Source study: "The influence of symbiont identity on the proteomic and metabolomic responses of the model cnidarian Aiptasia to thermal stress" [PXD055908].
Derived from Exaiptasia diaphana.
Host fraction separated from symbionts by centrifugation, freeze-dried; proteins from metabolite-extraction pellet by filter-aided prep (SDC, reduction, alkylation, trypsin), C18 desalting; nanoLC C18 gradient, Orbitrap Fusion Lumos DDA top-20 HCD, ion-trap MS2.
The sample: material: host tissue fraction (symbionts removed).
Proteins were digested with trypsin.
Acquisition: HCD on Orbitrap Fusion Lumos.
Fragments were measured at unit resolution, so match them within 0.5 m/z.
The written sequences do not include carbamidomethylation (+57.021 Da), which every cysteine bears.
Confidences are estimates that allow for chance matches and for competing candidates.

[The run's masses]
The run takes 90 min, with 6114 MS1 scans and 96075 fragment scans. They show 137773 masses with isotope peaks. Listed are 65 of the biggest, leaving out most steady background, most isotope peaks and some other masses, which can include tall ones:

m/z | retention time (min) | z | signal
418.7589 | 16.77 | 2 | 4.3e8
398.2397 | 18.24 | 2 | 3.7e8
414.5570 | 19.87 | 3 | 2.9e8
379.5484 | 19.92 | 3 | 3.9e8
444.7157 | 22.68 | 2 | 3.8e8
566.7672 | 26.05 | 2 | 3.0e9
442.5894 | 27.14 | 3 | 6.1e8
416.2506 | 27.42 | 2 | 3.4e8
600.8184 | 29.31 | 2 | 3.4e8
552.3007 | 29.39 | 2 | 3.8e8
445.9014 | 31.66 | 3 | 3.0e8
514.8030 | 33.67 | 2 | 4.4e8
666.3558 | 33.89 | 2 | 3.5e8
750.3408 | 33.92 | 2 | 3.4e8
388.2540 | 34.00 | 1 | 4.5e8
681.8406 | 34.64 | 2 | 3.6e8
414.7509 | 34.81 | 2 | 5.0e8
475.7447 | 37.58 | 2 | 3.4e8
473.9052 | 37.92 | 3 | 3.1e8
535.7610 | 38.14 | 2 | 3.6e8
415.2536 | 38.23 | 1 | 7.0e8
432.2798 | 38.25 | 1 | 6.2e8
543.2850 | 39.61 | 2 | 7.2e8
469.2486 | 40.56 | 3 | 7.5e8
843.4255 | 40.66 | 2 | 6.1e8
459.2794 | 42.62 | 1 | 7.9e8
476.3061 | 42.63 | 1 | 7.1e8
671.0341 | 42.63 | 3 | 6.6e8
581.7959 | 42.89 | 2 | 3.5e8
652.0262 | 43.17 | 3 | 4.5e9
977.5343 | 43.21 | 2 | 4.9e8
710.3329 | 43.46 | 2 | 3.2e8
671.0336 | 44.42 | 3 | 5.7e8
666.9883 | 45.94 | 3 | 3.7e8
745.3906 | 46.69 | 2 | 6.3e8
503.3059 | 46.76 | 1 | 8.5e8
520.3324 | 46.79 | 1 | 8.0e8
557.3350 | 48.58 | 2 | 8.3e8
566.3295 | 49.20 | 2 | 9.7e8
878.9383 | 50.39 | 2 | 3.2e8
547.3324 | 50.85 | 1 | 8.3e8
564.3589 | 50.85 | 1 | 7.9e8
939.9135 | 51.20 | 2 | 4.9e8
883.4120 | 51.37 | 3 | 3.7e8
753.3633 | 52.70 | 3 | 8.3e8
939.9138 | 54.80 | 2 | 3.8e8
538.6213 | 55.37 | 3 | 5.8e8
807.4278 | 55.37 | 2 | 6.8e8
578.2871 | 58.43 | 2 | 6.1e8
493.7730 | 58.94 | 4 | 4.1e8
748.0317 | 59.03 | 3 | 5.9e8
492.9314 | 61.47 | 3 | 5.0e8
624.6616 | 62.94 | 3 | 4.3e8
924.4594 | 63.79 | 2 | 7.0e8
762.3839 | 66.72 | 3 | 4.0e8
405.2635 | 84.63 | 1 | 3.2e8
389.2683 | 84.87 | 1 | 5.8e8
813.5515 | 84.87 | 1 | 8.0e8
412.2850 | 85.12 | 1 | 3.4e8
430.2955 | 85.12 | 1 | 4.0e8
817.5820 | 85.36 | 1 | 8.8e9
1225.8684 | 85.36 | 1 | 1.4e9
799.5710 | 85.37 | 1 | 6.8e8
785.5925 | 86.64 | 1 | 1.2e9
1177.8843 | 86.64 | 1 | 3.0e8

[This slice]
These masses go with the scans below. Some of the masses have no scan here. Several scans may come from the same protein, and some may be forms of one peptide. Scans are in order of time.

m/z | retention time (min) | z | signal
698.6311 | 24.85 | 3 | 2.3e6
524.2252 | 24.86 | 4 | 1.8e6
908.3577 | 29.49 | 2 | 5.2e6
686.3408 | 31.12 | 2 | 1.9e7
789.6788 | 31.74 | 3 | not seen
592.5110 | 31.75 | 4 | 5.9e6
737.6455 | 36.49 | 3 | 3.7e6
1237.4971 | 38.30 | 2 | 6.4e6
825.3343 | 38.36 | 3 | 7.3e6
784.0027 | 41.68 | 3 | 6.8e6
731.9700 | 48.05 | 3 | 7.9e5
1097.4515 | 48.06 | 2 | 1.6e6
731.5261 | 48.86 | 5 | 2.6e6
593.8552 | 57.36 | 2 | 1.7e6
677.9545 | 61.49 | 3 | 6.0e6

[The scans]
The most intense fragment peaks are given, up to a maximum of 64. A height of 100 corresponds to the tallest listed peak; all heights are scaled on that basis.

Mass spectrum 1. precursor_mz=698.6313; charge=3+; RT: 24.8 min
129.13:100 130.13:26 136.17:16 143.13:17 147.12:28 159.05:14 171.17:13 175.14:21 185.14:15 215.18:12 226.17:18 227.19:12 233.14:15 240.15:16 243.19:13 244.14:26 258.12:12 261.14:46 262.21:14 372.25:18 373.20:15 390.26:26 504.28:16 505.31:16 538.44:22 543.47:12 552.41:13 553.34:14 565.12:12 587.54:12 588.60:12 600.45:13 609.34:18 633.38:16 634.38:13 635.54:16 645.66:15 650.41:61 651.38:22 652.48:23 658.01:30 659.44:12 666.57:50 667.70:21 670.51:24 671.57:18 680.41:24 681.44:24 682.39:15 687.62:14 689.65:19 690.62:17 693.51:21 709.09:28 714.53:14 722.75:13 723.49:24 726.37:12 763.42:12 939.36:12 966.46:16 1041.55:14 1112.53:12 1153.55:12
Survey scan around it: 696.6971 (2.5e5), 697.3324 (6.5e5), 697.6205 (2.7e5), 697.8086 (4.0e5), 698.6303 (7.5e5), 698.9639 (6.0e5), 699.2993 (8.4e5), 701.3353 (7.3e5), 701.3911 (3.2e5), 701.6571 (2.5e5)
Fragment assignments: y1 +K (147.12), y2 +N (261.14), y3 +E (390.26), y4 +Y (553.34), y5 +P (650.41), y6 +I (763.42), y9++ +HNN (565.12), y10++ +W (658.01), b2 +KE (258.12), b7 (966.46), b8++ +H (552.41), b9++ +N (609.34), b10++ +N (666.57), b11++ +I (722.75), y1-H2O (129.13), y2-H2O (243.19), y2-NH3 (244.14), y3-H2O (372.25), b2-H2O (240.15), b9-H2O++ (600.45), Imm-Y (136.17), Imm-W (159.05), y5 13C (651.38)
Suggested sequence: KEDCSCWHNNIPYENK
ID confidence: confident, 99%

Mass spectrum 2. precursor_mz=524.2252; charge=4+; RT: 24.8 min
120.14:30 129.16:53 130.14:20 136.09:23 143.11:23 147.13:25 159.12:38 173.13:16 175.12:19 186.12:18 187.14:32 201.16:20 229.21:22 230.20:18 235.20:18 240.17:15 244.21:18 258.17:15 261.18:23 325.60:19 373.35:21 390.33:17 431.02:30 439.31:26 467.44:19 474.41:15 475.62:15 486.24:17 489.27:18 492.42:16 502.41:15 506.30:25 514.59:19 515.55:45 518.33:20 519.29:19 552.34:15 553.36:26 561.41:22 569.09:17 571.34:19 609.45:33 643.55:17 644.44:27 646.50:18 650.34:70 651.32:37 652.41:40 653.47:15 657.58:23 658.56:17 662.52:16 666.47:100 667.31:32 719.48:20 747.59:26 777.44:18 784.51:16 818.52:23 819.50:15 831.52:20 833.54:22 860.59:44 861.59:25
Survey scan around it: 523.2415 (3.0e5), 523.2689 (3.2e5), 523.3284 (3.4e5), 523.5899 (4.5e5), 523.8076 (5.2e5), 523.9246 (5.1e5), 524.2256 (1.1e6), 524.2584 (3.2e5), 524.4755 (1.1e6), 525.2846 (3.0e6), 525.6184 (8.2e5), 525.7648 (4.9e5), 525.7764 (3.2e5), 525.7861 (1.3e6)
Same neutral mass as scan 1, at another charge and at about the same time. Recurring here: that scan's b8++, b9++, b10++, y1, y2, y3, y4 and y5.
Fragment assignments: y1 +K (147.13), y2 +N (261.18), y3 +E (390.33), y4 +Y (553.36), y5 +P (650.34), b2 +KE (258.17), b3++ +D (187.14), b8++ (552.34), b9++ +N (609.45), b10++ +N (666.47), y1-H2O (129.16), b2-H2O (240.17), Imm-Y (136.09), Imm-W (159.12), y5 13C (651.32)
Suggested sequence: KEDCSCWHNNIPYENK
ID confidence: confident, 99%

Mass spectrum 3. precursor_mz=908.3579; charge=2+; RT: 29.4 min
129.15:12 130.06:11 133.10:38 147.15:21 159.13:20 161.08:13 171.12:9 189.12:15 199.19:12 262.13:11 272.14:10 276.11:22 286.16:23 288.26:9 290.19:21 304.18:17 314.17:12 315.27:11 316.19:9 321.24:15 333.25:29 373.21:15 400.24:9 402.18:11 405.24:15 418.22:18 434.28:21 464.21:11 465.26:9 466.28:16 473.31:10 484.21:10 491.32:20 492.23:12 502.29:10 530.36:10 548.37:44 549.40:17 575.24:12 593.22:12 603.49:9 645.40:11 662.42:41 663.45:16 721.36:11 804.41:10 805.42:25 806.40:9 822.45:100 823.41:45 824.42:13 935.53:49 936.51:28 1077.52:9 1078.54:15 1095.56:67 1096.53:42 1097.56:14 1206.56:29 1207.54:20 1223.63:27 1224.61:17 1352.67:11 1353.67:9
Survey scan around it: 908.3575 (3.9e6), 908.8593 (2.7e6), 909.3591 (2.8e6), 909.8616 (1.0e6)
Fragment assignments: y1 +K (147.15), y2 +W (333.25), y3 +T (434.28), y4 +G (491.32), y5 +G (548.37), y6 +N (662.42), y7 +C (822.45), y8 +I (935.53), y9 +C (1095.56), y10 +Q (1223.63), y11 +E (1352.67), b2 +TS (189.12), b3 +D (304.18), b4 +C (464.21), b5 +E (593.22), b6 +Q (721.36), y1-H2O (129.15), y4-H2O (473.31), y5-H2O (530.36), y6-NH3 (645.40), y7-H2O (804.41), y9-H2O (1077.52), y9-NH3 (1078.54), y10-NH3 (1206.56), b2-H2O (171.12), b3-H2O (286.16), b5-H2O (575.24), a2 (161.08), a3 (276.11), y7-NH3 or y13-H2O++ (805.42), Imm-W (159.13), y5 13C (549.40), y6 13C (663.45), y7 13C (823.41), y8 13C (936.51), y9 13C (1096.53), y10-NH3 13C (1207.54), y10 13C (1224.61), y11 13C (1353.67)
Suggested sequence: TSDCEQCICNGGTWK
ID confidence: confident, 99%

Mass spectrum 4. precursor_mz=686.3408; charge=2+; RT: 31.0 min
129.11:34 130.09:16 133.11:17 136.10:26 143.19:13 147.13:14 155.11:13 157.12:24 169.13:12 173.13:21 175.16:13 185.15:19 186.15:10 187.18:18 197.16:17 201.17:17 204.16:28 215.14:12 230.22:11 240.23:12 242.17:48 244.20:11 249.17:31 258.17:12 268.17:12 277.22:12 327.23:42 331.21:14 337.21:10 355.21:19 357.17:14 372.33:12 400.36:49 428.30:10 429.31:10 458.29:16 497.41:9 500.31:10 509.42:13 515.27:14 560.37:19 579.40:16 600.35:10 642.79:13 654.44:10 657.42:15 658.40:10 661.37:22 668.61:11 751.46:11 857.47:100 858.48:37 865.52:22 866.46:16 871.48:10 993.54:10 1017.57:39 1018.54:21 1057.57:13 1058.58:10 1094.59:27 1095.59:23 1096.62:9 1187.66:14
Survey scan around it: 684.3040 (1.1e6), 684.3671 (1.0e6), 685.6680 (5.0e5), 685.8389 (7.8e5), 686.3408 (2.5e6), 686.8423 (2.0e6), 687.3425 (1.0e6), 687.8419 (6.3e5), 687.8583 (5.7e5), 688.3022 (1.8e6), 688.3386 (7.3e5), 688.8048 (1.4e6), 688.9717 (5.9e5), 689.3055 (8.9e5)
Fragment assignments: y1 +K (147.13), y2 +G (204.16), y4 +PV (400.36), y5 +C (560.37), y6 +T (661.37), y6++ (331.21), y8 +PV (857.47), y9 +C (1017.57), y9++ (509.42), y11 +GL (1187.66), b2 +SP (185.15), b3 +G (242.17), b4 +L (355.21), b5 +C (515.27), y1-H2O (129.11), y2-NH3 (187.18), b4-H2O (337.21), a2 (157.12), a4 (327.23), y8 13C (858.48), y9 13C (1018.54)
Suggested sequence: SPGLCPVTCPVGK
ID confidence: confident, 99%

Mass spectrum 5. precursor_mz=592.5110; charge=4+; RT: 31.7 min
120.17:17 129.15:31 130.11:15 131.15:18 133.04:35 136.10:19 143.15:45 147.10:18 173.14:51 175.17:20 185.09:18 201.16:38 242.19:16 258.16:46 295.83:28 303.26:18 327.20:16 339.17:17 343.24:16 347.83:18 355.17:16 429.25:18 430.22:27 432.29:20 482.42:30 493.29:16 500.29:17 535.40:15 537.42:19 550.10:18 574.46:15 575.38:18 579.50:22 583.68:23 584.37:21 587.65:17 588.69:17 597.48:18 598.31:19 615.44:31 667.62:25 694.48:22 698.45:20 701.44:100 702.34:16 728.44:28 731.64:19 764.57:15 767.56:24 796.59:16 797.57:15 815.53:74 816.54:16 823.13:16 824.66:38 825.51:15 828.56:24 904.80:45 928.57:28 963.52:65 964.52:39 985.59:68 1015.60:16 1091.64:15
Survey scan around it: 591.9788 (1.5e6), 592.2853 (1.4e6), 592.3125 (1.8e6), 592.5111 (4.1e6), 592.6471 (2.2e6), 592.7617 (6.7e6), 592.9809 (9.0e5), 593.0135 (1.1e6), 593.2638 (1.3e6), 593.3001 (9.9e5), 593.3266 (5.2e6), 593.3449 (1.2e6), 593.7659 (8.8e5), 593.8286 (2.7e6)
Fragment assignments: y1 +R (175.17), y2 +K (303.26), y3 +E (432.29), y4 +F (579.50), y5 +D (694.48), y5++ (347.83), y8 +PGD (963.52), y8++ (482.42), y9 +Q (1091.64), y14++ (824.66), y15++ +C (904.80), b4-H2O (429.25), b4-NH3 (430.22), b15-H2O++ (828.56), Imm-F (120.17), y8 13C (964.52)
Suggested sequence: QTCGLCGTFNHQPGDDFEKR
ID confidence: probable, 90%

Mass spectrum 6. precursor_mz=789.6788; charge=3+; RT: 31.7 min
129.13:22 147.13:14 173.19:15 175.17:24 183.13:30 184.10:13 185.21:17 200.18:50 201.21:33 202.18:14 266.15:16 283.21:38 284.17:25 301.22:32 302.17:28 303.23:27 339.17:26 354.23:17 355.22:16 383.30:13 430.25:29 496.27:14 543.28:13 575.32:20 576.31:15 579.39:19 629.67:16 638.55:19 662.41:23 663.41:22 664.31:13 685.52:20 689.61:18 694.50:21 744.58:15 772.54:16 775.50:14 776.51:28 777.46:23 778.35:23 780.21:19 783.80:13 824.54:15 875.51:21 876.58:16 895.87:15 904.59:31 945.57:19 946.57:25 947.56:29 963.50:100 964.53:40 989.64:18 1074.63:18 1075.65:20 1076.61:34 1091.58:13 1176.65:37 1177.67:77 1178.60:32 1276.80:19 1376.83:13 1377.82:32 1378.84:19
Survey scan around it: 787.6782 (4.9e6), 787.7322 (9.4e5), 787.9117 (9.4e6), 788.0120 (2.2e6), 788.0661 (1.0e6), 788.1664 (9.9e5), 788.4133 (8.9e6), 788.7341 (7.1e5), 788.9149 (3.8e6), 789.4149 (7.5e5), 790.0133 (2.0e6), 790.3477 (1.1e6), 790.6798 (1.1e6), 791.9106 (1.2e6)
The same neutral mass as scan 5, in a different charge state and at about the same time. Recurring here: that scan's y1, y4, y5, y8, y9, y14++ and y15++.
Fragment assignments: y1 +R (175.17), y4 +FEK (579.39), y5 +D (694.50), y8 +PGD (963.50), y9 +Q (1091.58), y14++ (824.54), y15++ +C (904.59), y17++ +GL (989.64), b14++ (780.21), y8-H2O (945.57), b4-NH3 (430.25), b5-NH3 (543.28), p-H2O+++ (783.80), y8 13C (964.53)
Suggested sequence: QTCGLCGTFNHQPGDDFEKR
ID confidence: confident, 99%

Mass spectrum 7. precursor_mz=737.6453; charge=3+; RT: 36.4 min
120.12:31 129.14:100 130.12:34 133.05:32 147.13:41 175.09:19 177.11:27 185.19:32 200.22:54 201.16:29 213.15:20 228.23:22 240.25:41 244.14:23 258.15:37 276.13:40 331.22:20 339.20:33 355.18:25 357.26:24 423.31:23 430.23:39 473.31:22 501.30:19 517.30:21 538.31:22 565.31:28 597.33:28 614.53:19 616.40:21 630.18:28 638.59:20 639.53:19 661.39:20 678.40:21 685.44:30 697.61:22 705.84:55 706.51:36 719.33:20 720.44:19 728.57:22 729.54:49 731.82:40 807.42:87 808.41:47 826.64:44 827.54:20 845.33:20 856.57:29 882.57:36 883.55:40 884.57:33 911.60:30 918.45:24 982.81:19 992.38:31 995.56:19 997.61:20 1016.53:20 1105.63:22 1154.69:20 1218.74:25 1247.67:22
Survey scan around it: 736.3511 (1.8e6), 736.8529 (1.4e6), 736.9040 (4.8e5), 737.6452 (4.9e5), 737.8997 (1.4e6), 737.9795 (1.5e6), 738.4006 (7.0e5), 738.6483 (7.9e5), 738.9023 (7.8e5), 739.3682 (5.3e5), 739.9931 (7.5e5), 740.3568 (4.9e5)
Relative to scan 6, the neutral mass is about 156.10 Da lighter. Shifted by that mass, divided by the ion's charge: scan 6's y4 to 423.31 (y3 here), y5 to 538.31 (y4 here), y8 to 807.42 (y7 here), y15++ to 826.64 (y14++ here), y17++ to 911.60 (y16++ here).
Fragment assignments: y1 +K (147.13), y2 +E (276.13), y3 +F (423.31), y4 +D (538.31), y7 +PGD (807.42), y14++ (826.64), y16++ +GL (911.60), y17+++ +C (661.39), b11++ (638.59), y1-H2O (129.14), y8-NH3 (918.45), b2-NH3 (213.15), p-H2O+++ (731.82), Imm-F (120.12), y7 13C (808.41)
Suggested sequence: QTCGLCGTFNHQPGDDFEK
ID confidence: confident, 99%

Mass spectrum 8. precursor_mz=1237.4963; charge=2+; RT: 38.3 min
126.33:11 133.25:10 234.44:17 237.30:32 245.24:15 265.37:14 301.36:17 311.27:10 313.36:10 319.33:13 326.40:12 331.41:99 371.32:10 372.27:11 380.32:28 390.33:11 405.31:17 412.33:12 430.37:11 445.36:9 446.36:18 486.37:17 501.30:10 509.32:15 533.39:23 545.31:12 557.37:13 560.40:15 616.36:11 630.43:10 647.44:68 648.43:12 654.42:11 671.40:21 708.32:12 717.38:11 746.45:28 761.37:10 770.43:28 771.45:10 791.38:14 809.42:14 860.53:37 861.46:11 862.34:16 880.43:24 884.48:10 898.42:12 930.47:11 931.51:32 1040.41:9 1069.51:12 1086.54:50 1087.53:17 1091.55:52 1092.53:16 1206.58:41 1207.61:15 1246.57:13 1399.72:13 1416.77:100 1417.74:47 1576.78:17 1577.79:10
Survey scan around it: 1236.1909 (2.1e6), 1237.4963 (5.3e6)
Fragment assignments: y3 +PSK (331.41), y4 +D (446.36), y5 +S (533.39), y6 +N (647.44), y7 +V (746.45), y8 +N (860.53), y9 +A (931.51), y10 +C (1091.55), y11 +D (1206.58), y13 +PL (1416.77), y14 +C (1576.78), b2 +TY (265.37), b3 +D (380.32), b4 +E (509.32), b8 (898.42), y3-H2O (313.36), y6-NH3 (630.43), y13-NH3 (1399.72), b6-H2O (708.32), b7-H2O (809.42), b8-H2O (880.43), b9-H2O (1040.41), a2 (237.30), y6 13C (648.43), y8 13C (861.46), y10 13C (1092.53), y11 13C (1207.61), y13 13C (1417.74), y14 13C (1577.79)
Suggested sequence: TYDECGTACPLDCANVNSDPSK
ID confidence: confident, 99%

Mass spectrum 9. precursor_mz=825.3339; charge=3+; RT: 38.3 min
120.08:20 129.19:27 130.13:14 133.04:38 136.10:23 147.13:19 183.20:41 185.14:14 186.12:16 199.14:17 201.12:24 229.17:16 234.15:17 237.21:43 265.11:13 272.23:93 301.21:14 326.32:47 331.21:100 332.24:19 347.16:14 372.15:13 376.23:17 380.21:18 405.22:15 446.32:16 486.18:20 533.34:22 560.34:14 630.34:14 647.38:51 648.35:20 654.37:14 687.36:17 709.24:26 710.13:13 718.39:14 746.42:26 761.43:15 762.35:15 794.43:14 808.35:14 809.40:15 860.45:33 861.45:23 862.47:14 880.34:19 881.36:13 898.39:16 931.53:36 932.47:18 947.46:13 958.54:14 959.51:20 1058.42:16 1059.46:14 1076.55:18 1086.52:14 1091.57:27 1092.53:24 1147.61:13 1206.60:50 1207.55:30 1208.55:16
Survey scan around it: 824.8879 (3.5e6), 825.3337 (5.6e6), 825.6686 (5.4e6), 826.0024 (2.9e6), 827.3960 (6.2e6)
The same neutral mass as scan 8, at another charge and at about the same time. Recurring here: scan 8's y4, y5, y6, y7, y8, y9, y10 and y11.
Fragment assignments: y1 +K (147.13), y2 +S (234.15), y3 +P (331.21), y4 +D (446.32), y5 +S (533.34), y6 +N (647.38), y7 +V (746.42), y8 +N (860.45), y9 +A (931.53), y10 +C (1091.57), y11 +D (1206.60), b2 +TY (265.11), b3 +D (380.21), b8 (898.39), b9 +C (1058.42), y1-H2O (129.19), y6-NH3 (630.34), b7-H2O (809.40), b8-H2O (880.34), a2 (237.21), Imm-Y (136.10), y6 13C (648.35), y8 13C (861.45), b8-H2O 13C (881.36), y9 13C (932.47), y10 13C (1092.53), y11 13C (1207.55)
Suggested sequence: TYDECGTACPLDCANVNSDPSK
ID confidence: confident, 99%

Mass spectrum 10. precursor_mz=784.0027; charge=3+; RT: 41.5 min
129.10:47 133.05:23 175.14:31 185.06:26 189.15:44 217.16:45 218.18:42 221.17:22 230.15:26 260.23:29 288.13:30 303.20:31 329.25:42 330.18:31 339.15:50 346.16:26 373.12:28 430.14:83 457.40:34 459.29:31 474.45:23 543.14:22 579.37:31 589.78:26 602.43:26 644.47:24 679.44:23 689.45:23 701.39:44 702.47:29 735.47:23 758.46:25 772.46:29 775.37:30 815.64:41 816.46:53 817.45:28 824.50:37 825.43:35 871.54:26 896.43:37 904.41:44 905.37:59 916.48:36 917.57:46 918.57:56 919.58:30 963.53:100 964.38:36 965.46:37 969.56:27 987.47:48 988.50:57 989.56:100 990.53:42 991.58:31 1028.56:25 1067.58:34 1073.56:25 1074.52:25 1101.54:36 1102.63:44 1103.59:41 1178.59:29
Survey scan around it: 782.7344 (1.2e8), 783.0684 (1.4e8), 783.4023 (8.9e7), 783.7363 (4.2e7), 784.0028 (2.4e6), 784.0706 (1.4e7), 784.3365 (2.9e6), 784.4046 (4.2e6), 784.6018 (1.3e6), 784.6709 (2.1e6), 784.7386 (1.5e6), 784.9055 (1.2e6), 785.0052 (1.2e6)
Against scan 6, the neutral mass is about 17.03 Da lighter. The peaks in common include that scan's y1, y4, y8, y14++, y15++ and y17++.
Fragment assignments: y1 +R (175.14), y2 +K (303.20), y4 +FE (579.37), y8 (963.53), y14++ (824.50), y15++ +C (904.41), y17++ +GL (989.56), b3 +(pyro)-QTC (373.12), b4 +G (430.14), b5 +L (543.14), y9-H2O (1073.56), y9-NH3 (1074.52), a2 (185.06), y8 13C (964.38)
Suggested sequence: (pyro)-QTCGLCGTFNHQPGDDFEKR
ID confidence: probable, 90%

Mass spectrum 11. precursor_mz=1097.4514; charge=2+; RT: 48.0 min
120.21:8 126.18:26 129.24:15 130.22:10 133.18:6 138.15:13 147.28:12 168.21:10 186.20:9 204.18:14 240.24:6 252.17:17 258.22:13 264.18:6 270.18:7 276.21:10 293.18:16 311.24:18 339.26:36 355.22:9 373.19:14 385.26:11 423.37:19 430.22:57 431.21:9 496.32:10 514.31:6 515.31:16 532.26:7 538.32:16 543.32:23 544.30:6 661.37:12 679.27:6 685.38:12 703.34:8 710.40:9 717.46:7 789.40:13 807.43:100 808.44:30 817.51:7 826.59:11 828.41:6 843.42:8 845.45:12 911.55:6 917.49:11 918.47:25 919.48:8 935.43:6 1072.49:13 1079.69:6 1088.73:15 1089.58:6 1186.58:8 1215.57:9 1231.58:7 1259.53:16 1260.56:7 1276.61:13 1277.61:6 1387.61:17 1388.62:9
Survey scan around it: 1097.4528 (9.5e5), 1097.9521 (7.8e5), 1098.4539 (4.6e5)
Compared with scan 7, the neutral mass is about 17.03 Da lighter. Shared peaks include scan 7's y1, y2, y3, y4, y7, y14++ and y16++.
Fragment assignments: y1 +K (147.28), y2 +E (276.21), y3 +F (423.37), y4 +D (538.32), y6 +GD (710.40), y7 +P (807.43), y8 +Q (935.43), y9 +H (1072.49), y10 +N (1186.58), y14++ (826.59), y16++ +GL (911.55), b3 +(pyro)-QTC (373.19), b4 +G (430.22), b5 +L (543.32), b6 +C (703.34), b11 (1259.53), b12 +Q (1387.61), y1-H2O (129.24), y2-H2O (258.22), y7-H2O (789.40), y8-H2O (917.49), y8-NH3 (918.47), y14-H2O++ (817.51), b3-H2O (355.22), b6-H2O (685.38), b8-H2O (843.42), a5 (515.31), a11 (1231.58), p-H2O++ (1088.73), Imm-F (120.21), b4 13C (431.21), b5 13C (544.30), y7 13C (808.44), y8-NH3 13C (919.48), b11 13C (1260.56), b12 13C (1388.62)
Suggested sequence: (pyro)-QTCGLCGTFNHQPGDDFEK
ID confidence: confident, 99%

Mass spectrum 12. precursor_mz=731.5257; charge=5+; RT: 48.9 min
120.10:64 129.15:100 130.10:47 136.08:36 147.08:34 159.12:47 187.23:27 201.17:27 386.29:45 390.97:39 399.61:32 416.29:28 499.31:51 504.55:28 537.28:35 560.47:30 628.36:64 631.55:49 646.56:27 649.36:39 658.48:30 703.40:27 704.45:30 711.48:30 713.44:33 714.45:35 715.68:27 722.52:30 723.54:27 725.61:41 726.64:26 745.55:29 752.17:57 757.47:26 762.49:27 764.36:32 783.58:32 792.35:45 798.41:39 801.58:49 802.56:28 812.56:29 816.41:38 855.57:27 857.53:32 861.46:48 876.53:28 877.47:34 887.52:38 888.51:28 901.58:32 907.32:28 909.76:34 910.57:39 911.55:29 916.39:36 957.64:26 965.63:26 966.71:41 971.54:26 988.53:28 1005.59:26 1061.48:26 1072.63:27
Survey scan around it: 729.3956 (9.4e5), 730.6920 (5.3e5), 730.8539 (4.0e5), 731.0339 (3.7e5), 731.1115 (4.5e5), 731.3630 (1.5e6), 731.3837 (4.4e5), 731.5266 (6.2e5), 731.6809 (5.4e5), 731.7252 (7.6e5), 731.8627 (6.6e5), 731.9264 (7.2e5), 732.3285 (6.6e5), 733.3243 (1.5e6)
Fragment assignments: y1 +K (147.08), y7 (764.36), y9 +CH (1061.48), y12++ +TQD (703.40), y17++ (966.71), b3++ +RGG (136.08), b4 +D (386.29), b5 +I (499.31), b6 +E (628.36), b8 +TS (816.41), b9 +A (887.52), b11 +NA (1072.63), b16++ (861.46), y17-H2O++ (957.64), b8-H2O (798.41), a1 or y1-H2O (129.15), Imm-F (120.10), Imm-W (159.12)
Suggested sequence: RGGDIETSANAFSNDWISTKPTQDCHGGDDWSK selected as M+1
ID confidence: confident, 98%

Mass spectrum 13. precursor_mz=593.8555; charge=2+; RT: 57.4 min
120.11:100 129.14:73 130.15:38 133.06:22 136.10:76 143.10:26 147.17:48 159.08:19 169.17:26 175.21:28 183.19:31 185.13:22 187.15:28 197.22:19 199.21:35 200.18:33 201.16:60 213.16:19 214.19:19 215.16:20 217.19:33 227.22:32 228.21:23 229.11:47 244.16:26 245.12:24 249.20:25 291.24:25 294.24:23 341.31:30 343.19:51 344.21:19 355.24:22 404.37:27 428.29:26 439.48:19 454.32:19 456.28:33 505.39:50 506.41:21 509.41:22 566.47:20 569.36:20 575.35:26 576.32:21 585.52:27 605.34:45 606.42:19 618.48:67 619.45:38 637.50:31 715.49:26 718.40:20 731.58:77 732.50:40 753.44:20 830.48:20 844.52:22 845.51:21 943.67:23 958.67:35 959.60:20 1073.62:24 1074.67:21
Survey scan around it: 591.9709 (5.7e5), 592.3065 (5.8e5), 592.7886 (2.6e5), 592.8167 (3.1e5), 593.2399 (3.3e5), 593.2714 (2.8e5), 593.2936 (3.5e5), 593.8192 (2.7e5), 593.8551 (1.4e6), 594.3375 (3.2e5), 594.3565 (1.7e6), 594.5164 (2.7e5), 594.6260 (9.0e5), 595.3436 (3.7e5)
Fragment assignments: y1 +K (147.17), y3 +GS (291.24), y4 +L (404.37), y5 +T (505.39), y6 +I (618.48), y7 +L (731.58), y8 +L (844.52), y9 +N (958.67), y10 +D (1073.62), b2 +LD (229.11), b3 +N (343.19), b4 +L (456.28), b5 +L (569.36), y1-H2O (129.14), a2 (201.16), a4 (428.29), y5 13C (506.41), y7 13C (732.50), y9 13C (959.60)
Suggested sequence: LDNLLITLGSK
ID confidence: confident, 99%

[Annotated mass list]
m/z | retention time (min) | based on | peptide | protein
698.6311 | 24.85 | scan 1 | KEDCSCWHNNIPYENK | Uncharacterized protein (A0A913YQI2)
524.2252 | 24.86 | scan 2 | KEDCSCWHNNIPYENK | Uncharacterized protein (A0A913YQI2)
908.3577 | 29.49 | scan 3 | TSDCEQCICNGGTWK | Uncharacterized protein (A0A913YQI2)
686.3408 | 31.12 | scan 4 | SPGLCPVTCPVGK | Uncharacterized protein (A0A913YQI2)
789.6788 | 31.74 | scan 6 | QTCGLCGTFNHQPGDDFEKR | Uncharacterized protein (A0A913YQI2)
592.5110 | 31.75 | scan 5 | QTCGLCGTFNHQPGDDFEKR | Uncharacterized protein (A0A913YQI2)
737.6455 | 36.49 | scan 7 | QTCGLCGTFNHQPGDDFEK | Uncharacterized protein (A0A913YQI2)
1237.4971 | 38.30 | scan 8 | TYDECGTACPLDCANVNSDPSK | Uncharacterized protein (A0A913YQI2)
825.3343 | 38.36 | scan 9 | TYDECGTACPLDCANVNSDPSK | Uncharacterized protein (A0A913YQI2)
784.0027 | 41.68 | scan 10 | (pyro)-QTCGLCGTFNHQPGDDFEKR | Uncharacterized protein (A0A913YQI2)
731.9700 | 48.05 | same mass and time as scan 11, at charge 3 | (pyro)-QTCGLCGTFNHQPGDDFEK | Uncharacterized protein (A0A913YQI2)
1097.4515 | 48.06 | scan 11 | (pyro)-QTCGLCGTFNHQPGDDFEK | Uncharacterized protein (A0A913YQI2)
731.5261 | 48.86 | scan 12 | RGGDIETSANAFSNDWISTKPTQDCHGGDDWSK selected as M+1 | Uncharacterized protein (A0A913YQI2)
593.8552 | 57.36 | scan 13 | LDNLLITLGSK | Uncharacterized protein (A0A913YQI2)
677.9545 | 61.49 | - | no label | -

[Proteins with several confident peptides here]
- Scans 1, 2, 3, 4, 5, 6, 7, 8, 9, 10, 11, 12 and 13: 8 peptides of Uncharacterized protein (A0A913YQI2). These scans cover residues 808-842, 867-882, 886-900, 967-977 and 1041-1092 of its 2245 residues.